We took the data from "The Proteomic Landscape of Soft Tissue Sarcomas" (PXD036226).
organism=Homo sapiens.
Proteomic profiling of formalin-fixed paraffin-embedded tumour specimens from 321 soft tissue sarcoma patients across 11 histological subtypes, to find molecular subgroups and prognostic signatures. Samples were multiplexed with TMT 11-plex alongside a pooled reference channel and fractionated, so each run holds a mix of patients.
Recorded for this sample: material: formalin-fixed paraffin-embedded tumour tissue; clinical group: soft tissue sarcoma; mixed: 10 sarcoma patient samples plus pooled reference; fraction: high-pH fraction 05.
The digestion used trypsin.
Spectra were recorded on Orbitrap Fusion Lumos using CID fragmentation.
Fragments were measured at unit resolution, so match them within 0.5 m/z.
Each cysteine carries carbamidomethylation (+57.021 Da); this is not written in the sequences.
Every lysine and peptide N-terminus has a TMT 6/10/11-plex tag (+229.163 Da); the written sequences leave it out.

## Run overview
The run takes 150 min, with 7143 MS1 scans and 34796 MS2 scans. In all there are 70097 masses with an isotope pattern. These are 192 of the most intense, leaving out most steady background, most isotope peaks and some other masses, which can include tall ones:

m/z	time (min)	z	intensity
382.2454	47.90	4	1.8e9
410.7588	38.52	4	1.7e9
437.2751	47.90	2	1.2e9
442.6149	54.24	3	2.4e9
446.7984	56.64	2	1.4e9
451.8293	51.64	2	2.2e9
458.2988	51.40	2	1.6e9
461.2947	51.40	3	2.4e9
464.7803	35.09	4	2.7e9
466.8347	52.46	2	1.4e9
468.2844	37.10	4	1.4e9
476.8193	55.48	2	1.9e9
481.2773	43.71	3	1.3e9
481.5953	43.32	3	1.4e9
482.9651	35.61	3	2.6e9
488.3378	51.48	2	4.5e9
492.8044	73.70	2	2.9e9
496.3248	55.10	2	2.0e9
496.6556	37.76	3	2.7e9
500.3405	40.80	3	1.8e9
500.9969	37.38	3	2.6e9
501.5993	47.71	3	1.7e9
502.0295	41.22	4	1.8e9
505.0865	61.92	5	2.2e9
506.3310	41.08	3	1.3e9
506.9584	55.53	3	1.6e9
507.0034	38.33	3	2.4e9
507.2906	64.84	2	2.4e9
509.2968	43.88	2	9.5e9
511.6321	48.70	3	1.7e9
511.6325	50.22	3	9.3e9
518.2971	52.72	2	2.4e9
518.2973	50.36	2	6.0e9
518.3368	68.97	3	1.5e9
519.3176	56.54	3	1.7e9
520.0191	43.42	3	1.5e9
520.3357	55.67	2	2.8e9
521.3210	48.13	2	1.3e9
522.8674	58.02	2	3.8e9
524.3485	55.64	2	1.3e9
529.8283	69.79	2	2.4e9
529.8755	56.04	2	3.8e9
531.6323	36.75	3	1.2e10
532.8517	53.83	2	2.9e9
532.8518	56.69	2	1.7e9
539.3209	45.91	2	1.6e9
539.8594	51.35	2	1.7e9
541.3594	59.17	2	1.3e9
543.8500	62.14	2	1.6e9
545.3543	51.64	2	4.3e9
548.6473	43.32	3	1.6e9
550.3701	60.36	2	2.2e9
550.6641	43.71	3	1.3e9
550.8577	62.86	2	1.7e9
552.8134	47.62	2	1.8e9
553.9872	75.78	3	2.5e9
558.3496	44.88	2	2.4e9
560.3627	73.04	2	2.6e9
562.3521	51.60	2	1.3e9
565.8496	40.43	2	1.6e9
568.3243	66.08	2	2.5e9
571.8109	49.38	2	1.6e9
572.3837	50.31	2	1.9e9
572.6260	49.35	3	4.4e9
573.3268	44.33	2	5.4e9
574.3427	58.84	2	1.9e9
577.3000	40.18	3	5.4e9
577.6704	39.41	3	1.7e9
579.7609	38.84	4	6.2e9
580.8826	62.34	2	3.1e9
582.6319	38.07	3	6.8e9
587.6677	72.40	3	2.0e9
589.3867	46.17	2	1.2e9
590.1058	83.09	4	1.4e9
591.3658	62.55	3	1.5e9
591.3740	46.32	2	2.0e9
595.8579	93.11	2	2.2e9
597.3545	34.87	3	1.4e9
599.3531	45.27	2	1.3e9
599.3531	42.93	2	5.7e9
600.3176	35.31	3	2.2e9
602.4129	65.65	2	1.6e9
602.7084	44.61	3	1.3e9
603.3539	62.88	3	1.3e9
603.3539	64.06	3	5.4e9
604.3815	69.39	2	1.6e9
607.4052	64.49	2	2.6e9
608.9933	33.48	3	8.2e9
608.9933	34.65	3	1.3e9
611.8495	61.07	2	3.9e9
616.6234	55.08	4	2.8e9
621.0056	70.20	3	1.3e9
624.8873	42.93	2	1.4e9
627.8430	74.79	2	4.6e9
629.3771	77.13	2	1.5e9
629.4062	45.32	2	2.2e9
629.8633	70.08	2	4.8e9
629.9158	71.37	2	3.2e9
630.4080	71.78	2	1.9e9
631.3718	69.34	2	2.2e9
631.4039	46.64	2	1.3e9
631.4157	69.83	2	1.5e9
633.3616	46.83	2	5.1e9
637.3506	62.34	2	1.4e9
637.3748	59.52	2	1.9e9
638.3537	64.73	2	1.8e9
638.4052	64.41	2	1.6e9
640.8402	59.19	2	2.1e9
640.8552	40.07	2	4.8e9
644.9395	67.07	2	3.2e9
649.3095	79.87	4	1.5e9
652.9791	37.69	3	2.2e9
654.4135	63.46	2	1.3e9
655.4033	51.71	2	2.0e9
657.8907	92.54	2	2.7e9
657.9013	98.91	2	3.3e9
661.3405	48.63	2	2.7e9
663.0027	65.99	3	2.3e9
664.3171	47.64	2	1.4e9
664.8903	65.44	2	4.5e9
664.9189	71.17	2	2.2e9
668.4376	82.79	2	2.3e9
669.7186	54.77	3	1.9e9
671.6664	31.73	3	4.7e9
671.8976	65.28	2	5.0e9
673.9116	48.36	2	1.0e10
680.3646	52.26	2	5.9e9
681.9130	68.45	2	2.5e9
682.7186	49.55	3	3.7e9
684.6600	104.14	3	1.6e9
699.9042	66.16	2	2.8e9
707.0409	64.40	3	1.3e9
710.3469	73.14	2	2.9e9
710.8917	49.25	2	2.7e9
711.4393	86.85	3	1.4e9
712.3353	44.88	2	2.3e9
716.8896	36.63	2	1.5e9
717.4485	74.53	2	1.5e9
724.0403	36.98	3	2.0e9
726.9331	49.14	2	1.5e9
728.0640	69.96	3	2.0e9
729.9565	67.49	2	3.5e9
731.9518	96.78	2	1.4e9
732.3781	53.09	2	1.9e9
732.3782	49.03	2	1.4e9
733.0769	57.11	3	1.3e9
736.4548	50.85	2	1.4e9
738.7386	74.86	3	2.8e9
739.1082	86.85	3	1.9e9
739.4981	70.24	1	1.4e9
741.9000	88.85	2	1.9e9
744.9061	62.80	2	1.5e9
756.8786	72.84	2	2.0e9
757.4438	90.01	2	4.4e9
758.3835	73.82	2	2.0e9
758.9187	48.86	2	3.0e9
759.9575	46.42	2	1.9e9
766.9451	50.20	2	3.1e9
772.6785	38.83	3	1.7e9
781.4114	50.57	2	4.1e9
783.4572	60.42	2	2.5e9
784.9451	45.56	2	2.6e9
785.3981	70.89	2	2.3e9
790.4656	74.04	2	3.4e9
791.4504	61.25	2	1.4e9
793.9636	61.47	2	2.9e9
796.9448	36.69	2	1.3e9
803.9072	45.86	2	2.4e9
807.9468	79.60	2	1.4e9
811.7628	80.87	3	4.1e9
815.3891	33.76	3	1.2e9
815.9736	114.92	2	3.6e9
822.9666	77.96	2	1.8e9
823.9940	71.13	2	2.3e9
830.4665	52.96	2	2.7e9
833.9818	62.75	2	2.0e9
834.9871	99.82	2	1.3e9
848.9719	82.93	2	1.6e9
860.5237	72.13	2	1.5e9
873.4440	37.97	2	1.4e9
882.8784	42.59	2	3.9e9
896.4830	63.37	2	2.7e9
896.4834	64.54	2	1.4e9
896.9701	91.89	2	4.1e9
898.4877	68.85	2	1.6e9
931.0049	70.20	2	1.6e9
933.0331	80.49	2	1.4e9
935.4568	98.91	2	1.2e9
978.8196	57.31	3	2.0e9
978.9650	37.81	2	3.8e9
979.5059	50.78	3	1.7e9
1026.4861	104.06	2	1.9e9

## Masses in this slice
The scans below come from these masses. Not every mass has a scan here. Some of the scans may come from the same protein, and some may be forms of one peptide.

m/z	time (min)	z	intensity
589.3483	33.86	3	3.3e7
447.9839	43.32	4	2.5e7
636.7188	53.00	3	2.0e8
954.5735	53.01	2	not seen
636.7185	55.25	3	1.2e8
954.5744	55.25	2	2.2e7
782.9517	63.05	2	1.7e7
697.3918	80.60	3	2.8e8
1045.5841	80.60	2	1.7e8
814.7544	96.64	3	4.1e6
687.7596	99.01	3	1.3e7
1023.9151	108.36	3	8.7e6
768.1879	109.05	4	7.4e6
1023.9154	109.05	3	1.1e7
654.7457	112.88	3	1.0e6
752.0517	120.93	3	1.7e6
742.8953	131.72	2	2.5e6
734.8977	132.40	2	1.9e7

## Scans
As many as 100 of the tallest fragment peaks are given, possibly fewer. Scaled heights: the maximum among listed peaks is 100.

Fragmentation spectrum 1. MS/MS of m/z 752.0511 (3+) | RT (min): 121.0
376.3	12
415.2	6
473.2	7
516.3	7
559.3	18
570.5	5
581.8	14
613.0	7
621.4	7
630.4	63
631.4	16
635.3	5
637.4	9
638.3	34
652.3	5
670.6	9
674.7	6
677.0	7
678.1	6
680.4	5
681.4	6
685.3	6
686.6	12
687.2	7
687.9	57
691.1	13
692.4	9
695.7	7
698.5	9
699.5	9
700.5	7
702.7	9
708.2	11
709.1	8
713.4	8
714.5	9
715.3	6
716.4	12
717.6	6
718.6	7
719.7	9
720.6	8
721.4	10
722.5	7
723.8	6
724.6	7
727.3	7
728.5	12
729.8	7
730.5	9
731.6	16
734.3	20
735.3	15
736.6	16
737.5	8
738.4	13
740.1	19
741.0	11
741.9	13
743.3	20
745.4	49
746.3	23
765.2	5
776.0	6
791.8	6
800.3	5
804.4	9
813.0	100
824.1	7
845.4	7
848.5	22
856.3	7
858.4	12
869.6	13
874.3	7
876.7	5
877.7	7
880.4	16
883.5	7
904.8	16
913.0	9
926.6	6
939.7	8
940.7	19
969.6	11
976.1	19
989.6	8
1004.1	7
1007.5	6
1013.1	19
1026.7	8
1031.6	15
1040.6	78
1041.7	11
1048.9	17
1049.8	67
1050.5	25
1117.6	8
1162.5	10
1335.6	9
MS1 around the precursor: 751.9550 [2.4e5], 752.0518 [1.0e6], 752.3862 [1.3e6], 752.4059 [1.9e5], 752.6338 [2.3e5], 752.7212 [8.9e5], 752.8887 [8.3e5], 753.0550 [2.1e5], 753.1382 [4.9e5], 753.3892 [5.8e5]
Assigned peaks: y15++ = 848.5, y16++ = 913.0, y17++ = 969.6, b3 = 559.3, b5 = 745.4, b6 = 858.4, b7 = 989.6, b8 = 1117.6, b13++ = 869.6, b15++ = 940.7, b16++ = 976.1, b17++ = 1040.6, b5-H2O = 727.3, b17-H2O++ = 1031.6, y6 or b4 = 630.4, y14++ or b12++ = 813.0
Possible peptides:
1) SLEADLMQLQEDLAAAER with a sodium ion in place of a proton (+21.982 Da) (unlocalised): 0.40

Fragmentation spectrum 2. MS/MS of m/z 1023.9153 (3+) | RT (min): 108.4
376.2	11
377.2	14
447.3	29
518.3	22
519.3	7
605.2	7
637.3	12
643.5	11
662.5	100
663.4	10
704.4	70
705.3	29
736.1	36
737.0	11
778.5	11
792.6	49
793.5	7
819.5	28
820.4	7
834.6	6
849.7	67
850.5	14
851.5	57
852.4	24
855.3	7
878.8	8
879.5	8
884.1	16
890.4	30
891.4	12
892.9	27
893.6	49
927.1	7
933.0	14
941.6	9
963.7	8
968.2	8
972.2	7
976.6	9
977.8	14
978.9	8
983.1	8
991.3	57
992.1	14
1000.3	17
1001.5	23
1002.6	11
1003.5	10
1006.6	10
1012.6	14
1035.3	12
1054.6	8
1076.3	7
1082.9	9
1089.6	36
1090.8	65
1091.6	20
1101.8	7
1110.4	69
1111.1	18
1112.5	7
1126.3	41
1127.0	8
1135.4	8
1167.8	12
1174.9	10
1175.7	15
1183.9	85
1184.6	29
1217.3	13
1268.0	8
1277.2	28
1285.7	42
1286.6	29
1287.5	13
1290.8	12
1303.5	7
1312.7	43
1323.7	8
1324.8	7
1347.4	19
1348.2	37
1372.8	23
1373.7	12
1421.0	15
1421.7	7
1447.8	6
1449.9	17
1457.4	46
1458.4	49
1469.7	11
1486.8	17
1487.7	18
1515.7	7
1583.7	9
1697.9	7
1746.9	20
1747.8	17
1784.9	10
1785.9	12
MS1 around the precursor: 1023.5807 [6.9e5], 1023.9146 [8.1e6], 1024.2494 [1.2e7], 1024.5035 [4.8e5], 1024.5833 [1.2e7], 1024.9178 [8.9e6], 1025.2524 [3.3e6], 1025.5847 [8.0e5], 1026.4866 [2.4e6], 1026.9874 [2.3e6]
Assigned peaks: y1 = 376.2, y2 = 447.3, y3 = 518.3, y4 = 704.4, y5 = 819.5, y6 = 890.4, y8 = 1089.6, y10 = 1285.7, y10++ = 643.5, y11 = 1372.8, y12 = 1486.8, y14 = 1746.9, y16++ = 1110.4, y17++ = 1167.8, y18++ = 1217.3, y19++ = 1290.8, y20++ = 1347.4, b1 = 377.2, b3 = 637.3, b5 = 851.5, b7 = 1323.7, b7++ = 662.5, b8++ = 736.1, b9++ = 792.6, b10 = 1697.9, b10++ = 849.7, b11 = 1784.9, b11++ = 892.9, b12++ = 941.6, b13++ = 991.3, b15++ = 1090.8, b16++ = 1126.3, b17++ = 1183.9, b20++ = 1348.2, y7-NH3 = 1001.5, y12-NH3 = 1469.7, b11-H2O++ = 884.1, b12-NH3++ or b12-H2O++ = 933.0, y3 13C = 519.3, y4 13C = 705.3, y5 13C = 820.4, b5 13C = 852.4, y6 13C = 891.4, y7-NH3 13C = 1002.6, y10 13C = 1286.6, b7 13C = 1324.8, y11 13C = 1373.7, y12 13C = 1487.7, y14 13C = 1747.8, b11 13C = 1785.9
Possible peptides:
1) FLFVDKN[Deamidated]FINSPVAQADWAAK: 0.98

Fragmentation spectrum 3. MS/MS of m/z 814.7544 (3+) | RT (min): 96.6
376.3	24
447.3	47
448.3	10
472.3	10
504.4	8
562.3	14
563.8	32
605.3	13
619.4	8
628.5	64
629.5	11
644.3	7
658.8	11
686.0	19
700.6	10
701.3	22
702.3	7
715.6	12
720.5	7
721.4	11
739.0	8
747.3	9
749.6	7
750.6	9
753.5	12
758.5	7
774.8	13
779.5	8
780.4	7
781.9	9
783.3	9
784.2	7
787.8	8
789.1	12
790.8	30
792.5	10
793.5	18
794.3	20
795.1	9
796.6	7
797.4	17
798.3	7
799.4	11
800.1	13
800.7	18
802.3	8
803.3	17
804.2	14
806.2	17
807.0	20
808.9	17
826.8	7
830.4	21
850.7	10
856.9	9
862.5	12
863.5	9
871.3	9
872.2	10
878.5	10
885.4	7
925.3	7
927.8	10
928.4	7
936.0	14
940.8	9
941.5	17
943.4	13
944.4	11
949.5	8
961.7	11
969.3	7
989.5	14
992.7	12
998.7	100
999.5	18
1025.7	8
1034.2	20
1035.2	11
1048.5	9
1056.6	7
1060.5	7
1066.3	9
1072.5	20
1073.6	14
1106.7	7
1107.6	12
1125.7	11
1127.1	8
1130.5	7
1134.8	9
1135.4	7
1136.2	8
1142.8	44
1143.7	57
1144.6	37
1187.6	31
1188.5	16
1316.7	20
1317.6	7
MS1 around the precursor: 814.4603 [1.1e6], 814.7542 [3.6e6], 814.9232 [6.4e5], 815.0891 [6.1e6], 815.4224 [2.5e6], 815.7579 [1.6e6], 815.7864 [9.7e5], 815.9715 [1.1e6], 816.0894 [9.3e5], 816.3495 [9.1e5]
Assigned peaks: y1 = 376.3, y2 = 447.3, y3 = 562.3, y6 = 885.4, y8++ = 563.8, y9++ = 628.5, y10++ = 686.0, y11++ = 750.6, y12++ = 807.0, y13++ = 871.3, y14++ = 936.0, y15++ = 992.7, y16++ = 1056.6, b4 = 701.3, b5 = 830.4, b6 = 943.4, b7 = 1072.5, b8 = 1187.6, b9 = 1316.7, b9++ = 658.8, b10++ = 715.6, b11++ = 779.5, b14++ = 940.8, b15++ = 998.7, b16++ = 1034.2, y5-NH3 = 797.4, b15-H2O++ = 989.5, prec-H2O+++ = 808.9, y2 13C = 448.3, b4 13C = 702.3, y5-NH3 13C = 798.3, b7 13C = 1073.6, b8 13C = 1188.5, b9 13C = 1317.6
Possible peptides:
1) TQLEELEDELQATEDAK + a sodium ion in place of a proton (+21.982 Da) (site open): 0.90

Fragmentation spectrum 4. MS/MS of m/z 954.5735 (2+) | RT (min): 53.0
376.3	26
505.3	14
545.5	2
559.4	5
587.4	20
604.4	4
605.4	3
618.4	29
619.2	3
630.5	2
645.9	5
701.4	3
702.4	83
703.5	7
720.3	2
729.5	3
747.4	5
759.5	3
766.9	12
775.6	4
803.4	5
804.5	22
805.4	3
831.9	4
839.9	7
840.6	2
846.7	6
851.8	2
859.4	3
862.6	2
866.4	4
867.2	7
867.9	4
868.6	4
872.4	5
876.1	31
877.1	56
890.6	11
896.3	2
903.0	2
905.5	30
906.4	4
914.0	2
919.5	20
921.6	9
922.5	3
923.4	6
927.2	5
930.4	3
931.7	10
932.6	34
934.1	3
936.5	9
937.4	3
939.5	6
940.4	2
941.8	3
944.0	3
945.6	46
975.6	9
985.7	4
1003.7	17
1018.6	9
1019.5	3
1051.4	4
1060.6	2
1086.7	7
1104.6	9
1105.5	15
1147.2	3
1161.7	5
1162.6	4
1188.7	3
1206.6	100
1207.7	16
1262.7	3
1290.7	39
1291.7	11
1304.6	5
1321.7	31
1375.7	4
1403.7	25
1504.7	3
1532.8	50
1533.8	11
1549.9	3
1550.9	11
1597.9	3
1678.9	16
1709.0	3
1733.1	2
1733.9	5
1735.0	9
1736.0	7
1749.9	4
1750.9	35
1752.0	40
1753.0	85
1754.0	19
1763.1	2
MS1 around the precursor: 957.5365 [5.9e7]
Assigned peaks: y1 = 376.3, y2 = 505.3, y3 = 618.4, y4 = 747.4, y5 = 804.5, y6 = 905.5, y7 = 1018.6, y8 = 1105.5, y9 = 1206.6, y10 = 1321.7, b1 = 587.4, b2 = 702.4, b3 = 803.4, b4 = 890.6, b5 = 1003.7, b6 = 1104.6, b7 = 1161.7, b8 = 1290.7, b9 = 1403.7, b10 = 1532.8, b10++ = 766.9, y4-H2O = 729.5, y9-H2O = 1188.7, y10-NH3 = 1304.6, b5-H2O = 985.7, b6-H2O = 1086.7, a1 = 559.4, a3 = 775.6, a4 = 862.6, a5 = 975.6, a8 = 1262.7, prec-H2O++ = 945.6, y3 13C = 619.2, b2 13C = 703.5, y5 13C = 805.4, y6 13C = 906.4, y7 13C = 1019.5, b7 13C = 1162.6, y9 13C = 1207.7, b8 13C = 1291.7, b10 13C = 1533.8
Possible peptides:
1) KDTSITGELEK: 0.99

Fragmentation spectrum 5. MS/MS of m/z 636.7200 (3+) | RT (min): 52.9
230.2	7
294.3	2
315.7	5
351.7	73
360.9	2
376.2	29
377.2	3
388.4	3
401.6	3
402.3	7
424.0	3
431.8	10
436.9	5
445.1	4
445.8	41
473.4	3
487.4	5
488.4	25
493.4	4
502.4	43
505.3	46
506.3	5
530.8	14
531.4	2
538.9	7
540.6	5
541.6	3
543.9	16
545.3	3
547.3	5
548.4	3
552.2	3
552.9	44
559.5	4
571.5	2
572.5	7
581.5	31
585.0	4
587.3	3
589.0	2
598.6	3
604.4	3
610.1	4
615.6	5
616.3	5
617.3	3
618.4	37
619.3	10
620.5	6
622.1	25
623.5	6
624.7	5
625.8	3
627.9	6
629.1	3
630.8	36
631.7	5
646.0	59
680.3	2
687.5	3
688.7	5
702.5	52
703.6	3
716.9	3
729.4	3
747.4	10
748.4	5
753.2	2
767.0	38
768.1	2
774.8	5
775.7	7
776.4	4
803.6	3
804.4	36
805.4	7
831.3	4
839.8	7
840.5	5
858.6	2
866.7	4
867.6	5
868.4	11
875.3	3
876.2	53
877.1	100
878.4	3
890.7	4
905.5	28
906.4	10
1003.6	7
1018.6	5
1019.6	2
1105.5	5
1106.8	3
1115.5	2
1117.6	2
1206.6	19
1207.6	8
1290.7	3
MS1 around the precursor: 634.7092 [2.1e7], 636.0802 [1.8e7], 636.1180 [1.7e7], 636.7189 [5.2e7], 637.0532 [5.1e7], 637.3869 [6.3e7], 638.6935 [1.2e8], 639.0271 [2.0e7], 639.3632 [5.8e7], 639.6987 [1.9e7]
The same neutral mass as scan 4, at another charge and at about the same time. Recurring here: scan 4's y2, y3, y4, y5, y6, y7, y8 and y9.
Assigned peaks: y1 = 376.2, y2 = 505.3, y3 = 618.4, y4 = 747.4, y5 = 804.4, y6 = 905.5, y7 = 1018.6, y8 = 1105.5, y9 = 1206.6, b2++ = 351.7, b3 = 803.6, b4++ = 445.8, b5 = 1003.6, b5++ = 502.4, b6++ = 552.9, b7++ = 581.5, b8 = 1290.7, b8++ = 646.0, b10++ = 767.0, y4-H2O = 729.4, b6-H2O++ = 543.9, b9++ or b2 = 702.5, prec-H2O+++ = 630.8, y1 13C = 377.2, y2 13C = 506.3, y3 13C = 619.3, y4 13C = 748.4, y5 13C = 805.4, y6 13C = 906.4, y7 13C = 1019.6, y9 13C = 1207.6
Possible peptides:
1) KDTSITGELEK: 0.99

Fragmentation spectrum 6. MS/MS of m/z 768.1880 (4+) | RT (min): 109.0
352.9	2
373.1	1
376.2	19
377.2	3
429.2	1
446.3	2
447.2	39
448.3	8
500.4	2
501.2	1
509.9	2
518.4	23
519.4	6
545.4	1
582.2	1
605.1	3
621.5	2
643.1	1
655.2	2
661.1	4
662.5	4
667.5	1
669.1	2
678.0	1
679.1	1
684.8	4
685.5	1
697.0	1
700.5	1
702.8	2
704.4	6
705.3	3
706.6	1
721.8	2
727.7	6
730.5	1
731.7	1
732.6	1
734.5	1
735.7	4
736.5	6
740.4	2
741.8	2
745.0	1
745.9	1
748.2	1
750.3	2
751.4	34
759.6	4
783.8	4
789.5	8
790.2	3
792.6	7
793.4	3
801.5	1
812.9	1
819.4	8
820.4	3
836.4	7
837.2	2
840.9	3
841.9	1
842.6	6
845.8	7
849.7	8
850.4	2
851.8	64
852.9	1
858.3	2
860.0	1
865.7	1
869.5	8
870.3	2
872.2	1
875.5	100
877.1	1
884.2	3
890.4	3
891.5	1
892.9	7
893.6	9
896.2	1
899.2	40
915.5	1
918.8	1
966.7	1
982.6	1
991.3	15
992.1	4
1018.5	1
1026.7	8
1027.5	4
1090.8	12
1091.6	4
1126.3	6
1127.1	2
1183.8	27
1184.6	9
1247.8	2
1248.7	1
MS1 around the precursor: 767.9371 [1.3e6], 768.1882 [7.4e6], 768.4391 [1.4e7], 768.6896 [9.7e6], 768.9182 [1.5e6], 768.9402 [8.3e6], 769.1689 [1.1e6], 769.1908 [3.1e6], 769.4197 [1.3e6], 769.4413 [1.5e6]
Same neutral mass as scan 2, in a different charge state. Recurring here: scan 2's b16++, b17++, y1, y2, y3, y4, y5 and y6.
Assigned peaks: y1 = 376.2, y2 = 447.2, y3 = 518.4, y4 = 704.4, y5 = 819.4, y6 = 890.4, b4 = 736.5, b7++ = 662.5, b10++ = 849.7, b13++ = 991.3, b14++ = 1026.7, b15++ = 1090.8, b16++ = 1126.3, b17++ = 1183.8, y2 13C = 448.3, y3 13C = 519.4, y4 13C = 705.3, y5 13C = 820.4, y6 13C = 891.5
Possible peptides:
1) FLFVDKN[Deamidated]FINSPVAQADWAAK: 0.90

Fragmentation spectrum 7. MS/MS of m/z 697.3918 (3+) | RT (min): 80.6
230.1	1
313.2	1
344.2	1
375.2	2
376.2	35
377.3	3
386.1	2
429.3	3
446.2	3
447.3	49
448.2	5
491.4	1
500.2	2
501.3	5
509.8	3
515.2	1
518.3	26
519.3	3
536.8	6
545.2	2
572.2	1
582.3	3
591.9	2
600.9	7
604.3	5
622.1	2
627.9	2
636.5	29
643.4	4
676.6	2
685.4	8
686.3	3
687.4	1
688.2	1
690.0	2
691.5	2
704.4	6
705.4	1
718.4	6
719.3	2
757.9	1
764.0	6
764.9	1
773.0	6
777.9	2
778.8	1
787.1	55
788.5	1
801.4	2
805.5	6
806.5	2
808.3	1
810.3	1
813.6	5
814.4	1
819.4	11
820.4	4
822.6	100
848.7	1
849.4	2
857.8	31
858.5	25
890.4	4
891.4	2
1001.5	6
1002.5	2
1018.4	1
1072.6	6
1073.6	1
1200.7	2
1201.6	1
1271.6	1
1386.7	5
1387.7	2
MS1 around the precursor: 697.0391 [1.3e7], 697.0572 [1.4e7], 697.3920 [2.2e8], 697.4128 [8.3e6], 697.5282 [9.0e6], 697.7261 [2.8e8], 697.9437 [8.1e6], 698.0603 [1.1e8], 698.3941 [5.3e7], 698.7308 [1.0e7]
Against scan 6, this peptide measures about 979.57 Da lighter. Shared peaks include that scan's y1, y2, y3, y4, y5 and y6. Moved by the same mass, divided by the ion's charge: that scan's b15++ to 600.9 (b9++ here), b16++ to 636.5 (b10++ here).
Assigned peaks: y1 = 376.2, y2 = 447.3, y3 = 518.3, y4 = 704.4, y5 = 819.4, y6 = 890.4, y7++ = 509.8, y8++ = 545.2, y10++ = 643.4, b3 = 604.3, b4 = 718.4, b5 = 805.5, b7 = 1001.5, b8 = 1072.6, b9 = 1200.7, b9++ = 600.9, b10++ = 636.5, b11 = 1386.7, b12++ = 787.1, b13++ = 822.6, b14++ = 857.8, y2-H2O = 429.3, b9-H2O++ = 591.9, y1 13C = 377.3, y2 13C = 448.2, y3 13C = 519.3, y4 13C = 705.4, b4 13C = 719.3, b5 13C = 806.5, y5 13C = 820.4, y6 13C = 891.4, b7 13C = 1002.5, b8 13C = 1073.6, b9 13C = 1201.6, b11 13C = 1387.7
Possible peptides:
1) NFINSPVAQADWAAK: 0.99

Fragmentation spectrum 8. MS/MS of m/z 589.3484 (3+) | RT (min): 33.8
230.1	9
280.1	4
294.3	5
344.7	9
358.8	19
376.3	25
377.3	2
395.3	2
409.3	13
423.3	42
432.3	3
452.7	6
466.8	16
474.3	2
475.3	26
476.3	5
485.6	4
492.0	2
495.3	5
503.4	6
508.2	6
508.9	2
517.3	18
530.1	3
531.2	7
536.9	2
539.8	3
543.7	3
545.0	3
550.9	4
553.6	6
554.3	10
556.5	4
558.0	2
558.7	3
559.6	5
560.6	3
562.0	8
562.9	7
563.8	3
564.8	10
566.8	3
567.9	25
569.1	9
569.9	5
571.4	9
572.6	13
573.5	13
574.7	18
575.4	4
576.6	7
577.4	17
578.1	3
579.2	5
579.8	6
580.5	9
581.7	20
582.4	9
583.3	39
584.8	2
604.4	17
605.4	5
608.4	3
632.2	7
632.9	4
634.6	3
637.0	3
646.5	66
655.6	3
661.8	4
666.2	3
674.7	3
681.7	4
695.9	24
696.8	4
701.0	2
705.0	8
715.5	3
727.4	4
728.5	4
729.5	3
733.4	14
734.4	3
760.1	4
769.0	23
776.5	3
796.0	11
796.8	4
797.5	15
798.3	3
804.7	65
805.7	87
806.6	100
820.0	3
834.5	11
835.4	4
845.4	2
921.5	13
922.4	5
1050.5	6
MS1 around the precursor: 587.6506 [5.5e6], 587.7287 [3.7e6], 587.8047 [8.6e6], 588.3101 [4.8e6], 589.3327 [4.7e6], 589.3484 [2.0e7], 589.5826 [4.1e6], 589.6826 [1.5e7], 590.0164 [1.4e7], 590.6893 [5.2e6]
Assigned peaks: y1 = 376.3, y2 = 475.3, y3 = 604.4, y4 = 733.4, y5 = 834.5, y6 = 921.5, y7 = 1050.5, b3 = 845.4, b3++ = 423.3, b4++ = 466.8, b5++ = 517.3, b7++ = 646.5, b8++ = 695.9, b2++ or y4-NH3++ = 358.8, prec-H2O+++ = 583.3, y1 13C = 377.3, y2 13C = 476.3, y3 13C = 605.4, y4 13C = 734.4, y5 13C = 835.4, y6 13C = 922.4
Possible peptides:
1) KEESTEEVK: 0.99

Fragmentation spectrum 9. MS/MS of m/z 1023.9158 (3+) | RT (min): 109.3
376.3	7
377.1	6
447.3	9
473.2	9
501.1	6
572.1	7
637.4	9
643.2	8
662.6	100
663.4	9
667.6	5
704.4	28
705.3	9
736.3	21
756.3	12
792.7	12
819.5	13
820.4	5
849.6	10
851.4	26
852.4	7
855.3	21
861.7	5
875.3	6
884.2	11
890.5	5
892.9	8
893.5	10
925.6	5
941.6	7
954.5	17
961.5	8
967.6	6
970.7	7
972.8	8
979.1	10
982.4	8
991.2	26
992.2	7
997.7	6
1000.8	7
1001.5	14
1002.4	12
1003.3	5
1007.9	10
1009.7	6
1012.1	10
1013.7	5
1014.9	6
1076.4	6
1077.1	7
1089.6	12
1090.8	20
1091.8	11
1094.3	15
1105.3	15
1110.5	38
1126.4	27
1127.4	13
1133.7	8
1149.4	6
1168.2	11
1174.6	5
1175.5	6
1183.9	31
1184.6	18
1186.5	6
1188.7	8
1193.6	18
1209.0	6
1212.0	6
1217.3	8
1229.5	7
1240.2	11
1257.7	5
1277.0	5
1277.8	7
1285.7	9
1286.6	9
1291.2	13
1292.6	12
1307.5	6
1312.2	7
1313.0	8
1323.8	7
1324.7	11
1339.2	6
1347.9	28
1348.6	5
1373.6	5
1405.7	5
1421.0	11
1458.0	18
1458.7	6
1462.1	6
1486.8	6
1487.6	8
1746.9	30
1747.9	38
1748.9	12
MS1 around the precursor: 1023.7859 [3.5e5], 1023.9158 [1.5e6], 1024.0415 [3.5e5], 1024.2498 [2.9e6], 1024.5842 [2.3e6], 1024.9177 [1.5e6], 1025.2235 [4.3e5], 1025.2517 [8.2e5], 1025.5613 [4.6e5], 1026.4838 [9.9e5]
The same precursor as scan 2. The peaks in common include scan 2's y8, y10, y10++, y12, y14, y16++, y18++ and y19++.
Assigned peaks: y1 = 376.3, y2 = 447.3, y4 = 704.4, y5 = 819.5, y6 = 890.5, y8 = 1089.6, y9 = 1188.7, y10 = 1285.7, y10++ = 643.2, y12 = 1486.8, y14 = 1746.9, y16++ = 1110.5, y18++ = 1217.3, y19++ = 1291.2, b3 = 637.4, b5 = 851.4, b7 = 1323.8, b7++ = 662.6, b9++ = 792.7, b10++ = 849.6, b12++ = 941.6, b13++ = 991.2, b15++ = 1090.8, b16++ = 1126.4, b17++ = 1183.9, b19++ = 1312.2, b20++ = 1347.9, y7-NH3 = 1001.5, b17-H2O++ = 1174.6, b4 or b8++ = 736.3, y4 13C = 705.3, y5 13C = 820.4, b5 13C = 852.4, y14 13C = 1747.9
Possible peptides:
1) FLFVDKN[Deamidated]FINSPVAQADWAAK: 0.98

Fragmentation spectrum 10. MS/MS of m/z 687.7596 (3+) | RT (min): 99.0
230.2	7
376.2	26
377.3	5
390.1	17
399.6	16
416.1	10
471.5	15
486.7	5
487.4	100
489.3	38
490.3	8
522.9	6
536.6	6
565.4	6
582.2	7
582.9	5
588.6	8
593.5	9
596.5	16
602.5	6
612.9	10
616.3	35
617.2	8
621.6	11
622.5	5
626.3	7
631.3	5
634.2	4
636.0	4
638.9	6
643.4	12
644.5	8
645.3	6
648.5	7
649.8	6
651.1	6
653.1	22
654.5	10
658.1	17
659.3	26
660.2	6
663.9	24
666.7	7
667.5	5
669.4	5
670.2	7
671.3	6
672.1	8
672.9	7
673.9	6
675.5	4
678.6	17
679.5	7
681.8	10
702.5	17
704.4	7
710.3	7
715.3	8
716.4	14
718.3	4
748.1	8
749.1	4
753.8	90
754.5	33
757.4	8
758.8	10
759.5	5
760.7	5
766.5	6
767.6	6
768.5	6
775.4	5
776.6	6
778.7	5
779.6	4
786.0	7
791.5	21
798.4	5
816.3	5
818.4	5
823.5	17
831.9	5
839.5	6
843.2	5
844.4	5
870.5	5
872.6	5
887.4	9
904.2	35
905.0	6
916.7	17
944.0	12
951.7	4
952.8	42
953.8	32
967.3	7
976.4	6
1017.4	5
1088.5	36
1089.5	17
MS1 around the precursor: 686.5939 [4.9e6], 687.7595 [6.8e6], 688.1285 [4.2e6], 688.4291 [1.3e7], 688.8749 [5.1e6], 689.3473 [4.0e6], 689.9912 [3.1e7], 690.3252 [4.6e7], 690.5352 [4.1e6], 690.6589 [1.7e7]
Assigned peaks: none made
Possible peptides: none found

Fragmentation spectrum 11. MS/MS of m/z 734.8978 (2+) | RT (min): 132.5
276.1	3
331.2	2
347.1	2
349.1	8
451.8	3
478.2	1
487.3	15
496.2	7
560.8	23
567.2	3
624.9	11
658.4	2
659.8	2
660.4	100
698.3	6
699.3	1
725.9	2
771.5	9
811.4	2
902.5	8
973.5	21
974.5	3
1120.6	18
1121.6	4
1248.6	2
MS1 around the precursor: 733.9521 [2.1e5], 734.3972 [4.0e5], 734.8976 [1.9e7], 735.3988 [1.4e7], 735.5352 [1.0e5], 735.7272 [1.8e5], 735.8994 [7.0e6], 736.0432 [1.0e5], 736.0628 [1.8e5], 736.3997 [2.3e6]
Assigned peaks: y3 = 349.1, y4 = 496.2, y5 = 567.2, y6 = 698.3, y7 = 811.4, b4 = 658.4, b5 = 771.5, b6 = 902.5, b7 = 973.5, b8 = 1120.6, b9 = 1248.6, y3-H2O = 331.2, y4-H2O = 478.2, prec-H2O++ = 725.9, y6 13C = 699.3, b7 13C = 974.5, b8 13C = 1121.6
Possible peptides:
1) ITDVIMAFQAM: 0.99

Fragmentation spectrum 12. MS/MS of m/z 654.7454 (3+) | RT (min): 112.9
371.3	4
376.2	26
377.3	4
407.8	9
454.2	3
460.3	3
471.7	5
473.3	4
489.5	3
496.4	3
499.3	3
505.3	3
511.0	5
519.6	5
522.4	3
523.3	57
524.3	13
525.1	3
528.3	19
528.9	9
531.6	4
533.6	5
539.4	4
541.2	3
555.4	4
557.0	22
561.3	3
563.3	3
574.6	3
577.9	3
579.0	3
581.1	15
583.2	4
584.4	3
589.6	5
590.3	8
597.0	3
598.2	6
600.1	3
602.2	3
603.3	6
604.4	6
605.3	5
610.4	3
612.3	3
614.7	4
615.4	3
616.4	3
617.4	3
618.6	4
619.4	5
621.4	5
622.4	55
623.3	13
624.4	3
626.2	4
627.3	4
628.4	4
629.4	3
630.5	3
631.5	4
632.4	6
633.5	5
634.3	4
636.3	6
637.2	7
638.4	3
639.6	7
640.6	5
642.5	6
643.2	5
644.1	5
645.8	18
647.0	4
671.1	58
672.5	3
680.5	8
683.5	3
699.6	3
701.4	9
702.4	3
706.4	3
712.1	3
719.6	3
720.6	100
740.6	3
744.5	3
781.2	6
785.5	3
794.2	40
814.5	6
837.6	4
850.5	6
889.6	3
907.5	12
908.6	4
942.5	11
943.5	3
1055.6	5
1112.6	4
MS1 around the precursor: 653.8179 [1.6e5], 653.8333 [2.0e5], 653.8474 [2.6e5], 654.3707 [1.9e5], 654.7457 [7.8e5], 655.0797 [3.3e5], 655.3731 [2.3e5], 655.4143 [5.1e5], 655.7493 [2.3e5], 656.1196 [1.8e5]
Assigned peaks: y1 = 376.2, y2 = 523.3, y3 = 622.4, y5 = 850.5, y6 = 907.5, b5 = 701.4, b6 = 814.5, b6++ = 407.8, b7 = 942.5, b8 = 1055.6, b8++ = 528.3, b9 = 1112.6, b9++ = 557.0, b11++ = 671.1, b12++ = 720.6, b13++ = 794.2, y1 13C = 377.3, y2 13C = 524.3, y3 13C = 623.3, b5 13C = 702.4, y6 13C = 908.6, b7 13C = 943.5
Possible peptides:
1) VVSSVLQLGN[Deamidated]IVFK: 0.95

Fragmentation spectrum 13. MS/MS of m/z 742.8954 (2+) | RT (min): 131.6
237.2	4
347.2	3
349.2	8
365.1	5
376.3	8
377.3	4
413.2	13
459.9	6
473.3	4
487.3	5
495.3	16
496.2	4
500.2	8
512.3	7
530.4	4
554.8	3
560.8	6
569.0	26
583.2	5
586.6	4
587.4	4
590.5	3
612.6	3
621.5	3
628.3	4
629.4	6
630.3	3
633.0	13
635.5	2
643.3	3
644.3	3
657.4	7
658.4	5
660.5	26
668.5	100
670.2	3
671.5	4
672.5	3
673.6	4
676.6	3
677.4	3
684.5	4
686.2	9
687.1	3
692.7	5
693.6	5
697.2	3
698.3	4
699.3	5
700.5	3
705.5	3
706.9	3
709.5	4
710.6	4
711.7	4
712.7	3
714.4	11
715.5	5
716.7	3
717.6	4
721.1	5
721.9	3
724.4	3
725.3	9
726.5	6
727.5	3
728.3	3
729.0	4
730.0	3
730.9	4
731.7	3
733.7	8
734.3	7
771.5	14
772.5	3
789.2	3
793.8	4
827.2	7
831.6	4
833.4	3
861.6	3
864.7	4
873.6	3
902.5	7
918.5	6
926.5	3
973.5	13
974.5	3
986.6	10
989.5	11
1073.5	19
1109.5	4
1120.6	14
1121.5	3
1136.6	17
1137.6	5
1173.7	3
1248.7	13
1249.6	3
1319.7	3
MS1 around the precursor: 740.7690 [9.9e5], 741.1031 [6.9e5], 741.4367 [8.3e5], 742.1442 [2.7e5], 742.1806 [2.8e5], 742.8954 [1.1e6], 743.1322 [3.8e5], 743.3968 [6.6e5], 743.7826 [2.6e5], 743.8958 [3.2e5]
Against scan 11, this peptide measures about 16.00 Da heavier. Shared peaks include that scan's b4, b5, b6, b7, b8 and b9. Moved by the same mass: that scan's y3 to 365.1, y4 to 512.3, y5 to 583.2, y6 to 714.4.
Assigned peaks: y2 = 237.2, y3 = 365.1, y4 = 512.3, y5 = 583.2, y6 = 714.4, b4 = 658.4, b5 = 771.5, b6 = 902.5, b7 = 973.5, b8 = 1120.6, b9 = 1248.7, b10 = 1319.7, y3-H2O = 347.2, y6-NH3 = 697.2, y6 13C = 715.5, b5 13C = 772.5, b7 13C = 974.5, b8 13C = 1121.5, b9 13C = 1249.6
Possible peptides:
1) ITDVIMAFQAM[Oxidation]: 0.99

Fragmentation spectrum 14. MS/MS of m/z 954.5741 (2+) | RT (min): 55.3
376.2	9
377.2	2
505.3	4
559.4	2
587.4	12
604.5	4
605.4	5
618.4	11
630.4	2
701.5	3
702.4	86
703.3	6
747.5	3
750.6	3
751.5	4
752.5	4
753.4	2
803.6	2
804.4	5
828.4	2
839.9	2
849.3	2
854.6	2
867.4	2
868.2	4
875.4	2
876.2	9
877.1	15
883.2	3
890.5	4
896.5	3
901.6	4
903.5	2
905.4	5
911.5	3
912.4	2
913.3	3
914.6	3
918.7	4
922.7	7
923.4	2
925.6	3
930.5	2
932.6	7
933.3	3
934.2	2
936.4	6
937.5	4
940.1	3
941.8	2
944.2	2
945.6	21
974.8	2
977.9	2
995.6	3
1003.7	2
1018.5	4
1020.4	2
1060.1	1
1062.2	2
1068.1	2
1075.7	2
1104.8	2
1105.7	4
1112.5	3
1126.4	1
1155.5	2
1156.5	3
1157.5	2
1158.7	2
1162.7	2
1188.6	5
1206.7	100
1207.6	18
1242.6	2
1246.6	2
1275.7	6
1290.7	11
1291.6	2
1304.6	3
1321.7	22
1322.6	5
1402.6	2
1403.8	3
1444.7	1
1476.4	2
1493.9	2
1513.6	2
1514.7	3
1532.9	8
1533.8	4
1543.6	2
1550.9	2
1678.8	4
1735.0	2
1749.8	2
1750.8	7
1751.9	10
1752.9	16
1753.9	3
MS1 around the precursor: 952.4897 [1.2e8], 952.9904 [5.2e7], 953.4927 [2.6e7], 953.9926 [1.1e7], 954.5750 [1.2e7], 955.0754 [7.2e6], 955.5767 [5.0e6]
Same precursor as scan 4, but 2 min later. The peaks in common include that scan's y3, y4, y5, y6, y7, y8, y9 and y10.
Assigned peaks: y1 = 376.2, y2 = 505.3, y3 = 618.4, y4 = 747.5, y5 = 804.4, y6 = 905.4, y7 = 1018.5, y8 = 1105.7, y9 = 1206.7, y10 = 1321.7, b1 = 587.4, b2 = 702.4, b3 = 803.6, b4 = 890.5, b6 = 1104.8, b8 = 1290.7, b9 = 1403.8, b10 = 1532.9, y9-H2O = 1188.6, y10-NH3 = 1304.6, a1 = 559.4, prec-H2O++ = 945.6, y1 13C = 377.2, b2 13C = 703.3, y9 13C = 1207.6, b8 13C = 1291.6, y10 13C = 1322.6, b10 13C = 1533.8
Possible peptides:
1) KDTSITGELEK: 0.99

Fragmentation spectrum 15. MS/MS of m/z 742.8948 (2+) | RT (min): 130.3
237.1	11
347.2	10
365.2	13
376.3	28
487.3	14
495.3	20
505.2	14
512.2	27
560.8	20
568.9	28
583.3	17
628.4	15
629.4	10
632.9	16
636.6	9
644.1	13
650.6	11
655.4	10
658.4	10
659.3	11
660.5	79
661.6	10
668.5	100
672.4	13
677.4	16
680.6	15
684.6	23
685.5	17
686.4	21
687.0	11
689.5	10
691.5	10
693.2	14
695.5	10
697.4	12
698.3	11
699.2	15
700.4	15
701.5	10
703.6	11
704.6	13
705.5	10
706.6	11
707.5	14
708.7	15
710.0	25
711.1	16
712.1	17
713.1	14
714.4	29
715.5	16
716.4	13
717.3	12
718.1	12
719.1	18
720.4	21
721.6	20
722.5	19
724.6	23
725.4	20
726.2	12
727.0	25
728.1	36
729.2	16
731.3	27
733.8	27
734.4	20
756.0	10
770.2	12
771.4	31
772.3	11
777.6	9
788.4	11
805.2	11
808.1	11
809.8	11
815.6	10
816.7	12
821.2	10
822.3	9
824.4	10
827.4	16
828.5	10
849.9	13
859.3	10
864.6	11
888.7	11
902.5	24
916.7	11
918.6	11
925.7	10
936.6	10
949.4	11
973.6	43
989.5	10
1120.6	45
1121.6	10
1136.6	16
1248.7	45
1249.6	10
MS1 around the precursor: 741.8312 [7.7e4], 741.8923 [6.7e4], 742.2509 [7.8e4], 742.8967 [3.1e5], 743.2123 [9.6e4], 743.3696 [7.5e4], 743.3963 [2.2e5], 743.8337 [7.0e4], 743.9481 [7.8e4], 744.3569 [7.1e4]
The same precursor as scan 13. The peaks in common include scan 13's b6, b7, b8, b9, y2, y3, y4 and y5.
Assigned peaks: y2 = 237.1, y3 = 365.2, y4 = 512.2, y5 = 583.3, y7 = 827.4, b4 = 658.4, b5 = 771.4, b6 = 902.5, b7 = 973.6, b8 = 1120.6, b9 = 1248.7, y3-H2O = 347.2, prec-H2O++ = 733.8, b5 13C = 772.3, y7 13C = 828.5, b8 13C = 1121.6, b9 13C = 1249.6
Possible peptides:
1) ITDVIMAFQAM[Oxidation]: 0.99

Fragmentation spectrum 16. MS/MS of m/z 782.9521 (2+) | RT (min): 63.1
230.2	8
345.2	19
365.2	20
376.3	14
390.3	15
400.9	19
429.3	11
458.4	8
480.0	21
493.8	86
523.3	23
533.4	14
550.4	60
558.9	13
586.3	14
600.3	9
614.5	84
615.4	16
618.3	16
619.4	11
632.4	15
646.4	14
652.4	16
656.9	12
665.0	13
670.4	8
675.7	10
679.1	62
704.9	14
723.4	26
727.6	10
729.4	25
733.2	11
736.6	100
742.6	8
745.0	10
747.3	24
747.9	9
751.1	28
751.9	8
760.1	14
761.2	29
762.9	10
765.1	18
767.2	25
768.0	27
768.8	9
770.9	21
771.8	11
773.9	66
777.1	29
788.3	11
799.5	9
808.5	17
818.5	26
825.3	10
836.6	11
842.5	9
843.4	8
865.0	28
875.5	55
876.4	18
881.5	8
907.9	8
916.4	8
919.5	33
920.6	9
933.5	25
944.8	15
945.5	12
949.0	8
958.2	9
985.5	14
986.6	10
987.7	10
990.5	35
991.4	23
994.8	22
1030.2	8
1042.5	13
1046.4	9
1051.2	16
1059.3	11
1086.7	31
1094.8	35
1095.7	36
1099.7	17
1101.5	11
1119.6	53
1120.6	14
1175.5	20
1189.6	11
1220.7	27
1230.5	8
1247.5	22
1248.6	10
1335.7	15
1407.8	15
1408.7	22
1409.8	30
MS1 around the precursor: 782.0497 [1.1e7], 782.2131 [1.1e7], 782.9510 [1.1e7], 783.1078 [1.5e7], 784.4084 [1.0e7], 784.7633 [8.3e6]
Assigned peaks: y1 = 376.3, y3 = 632.4, y5 = 818.5, y6 = 919.5, y8 = 1119.6, y9 = 1220.7, b1 = 345.2, b3 = 533.4, b4 = 646.4, b7 = 933.5, b8 = 1046.4, b9 = 1189.6, b5-H2O = 729.4, b7-NH3 = 916.4, a4 = 618.3, prec-H2O++ = 773.9, y6 13C = 920.6, y8 13C = 1120.6
Possible peptides:
1) DTSITGELE[Methyl]K: 0.90

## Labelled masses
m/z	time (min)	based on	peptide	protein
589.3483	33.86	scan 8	KEESTEEVK	FKBP7
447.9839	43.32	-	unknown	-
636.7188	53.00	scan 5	KDTSITGELEK	MYH11
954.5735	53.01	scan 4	KDTSITGELEK	MYH11
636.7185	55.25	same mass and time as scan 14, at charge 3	KDTSITGELEK	MYH11
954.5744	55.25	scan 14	KDTSITGELEK	MYH11
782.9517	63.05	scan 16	DTSITGELE[Methyl]K	MYH11
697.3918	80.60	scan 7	NFINSPVAQADWAAK	MYH11
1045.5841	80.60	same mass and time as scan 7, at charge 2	NFINSPVAQADWAAK	MYH11
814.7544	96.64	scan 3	TQLEELEDELQATEDAK, carrying a sodium ion in place of a proton (+21.982 Da) at an undetermined site	MYH11 (or a close relative)
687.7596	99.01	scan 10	unknown	-
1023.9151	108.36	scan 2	FLFVDKN[Deamidated]FINSPVAQADWAAK	MYH11
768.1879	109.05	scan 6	FLFVDKN[Deamidated]FINSPVAQADWAAK	MYH11
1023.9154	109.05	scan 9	FLFVDKN[Deamidated]FINSPVAQADWAAK	MYH11
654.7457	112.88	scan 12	VVSSVLQLGN[Deamidated]IVFK	MYH11
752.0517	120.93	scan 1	SLEADLMQLQEDLAAAER + a sodium ion in place of a proton (+21.982 Da) (site open) (only a guess)	MYH11, if the peptide is right
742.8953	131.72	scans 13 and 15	ITDVIMAFQAM[Oxidation]	MYH11
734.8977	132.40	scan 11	ITDVIMAFQAM	MYH11

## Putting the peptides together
- Scans 2, 3, 4, 5, 6, 7, 9, 11, 12, 13, 14, 15 and 16: 7 peptides of Myosin-11 (MYH11, P35749). These scans cover residues 13-33, 206-216, 349-362, 786-796 and 1546-1562 of its 1972 residues. 1 of the peptides could also come from a close relative. Scan 1 may belong here too.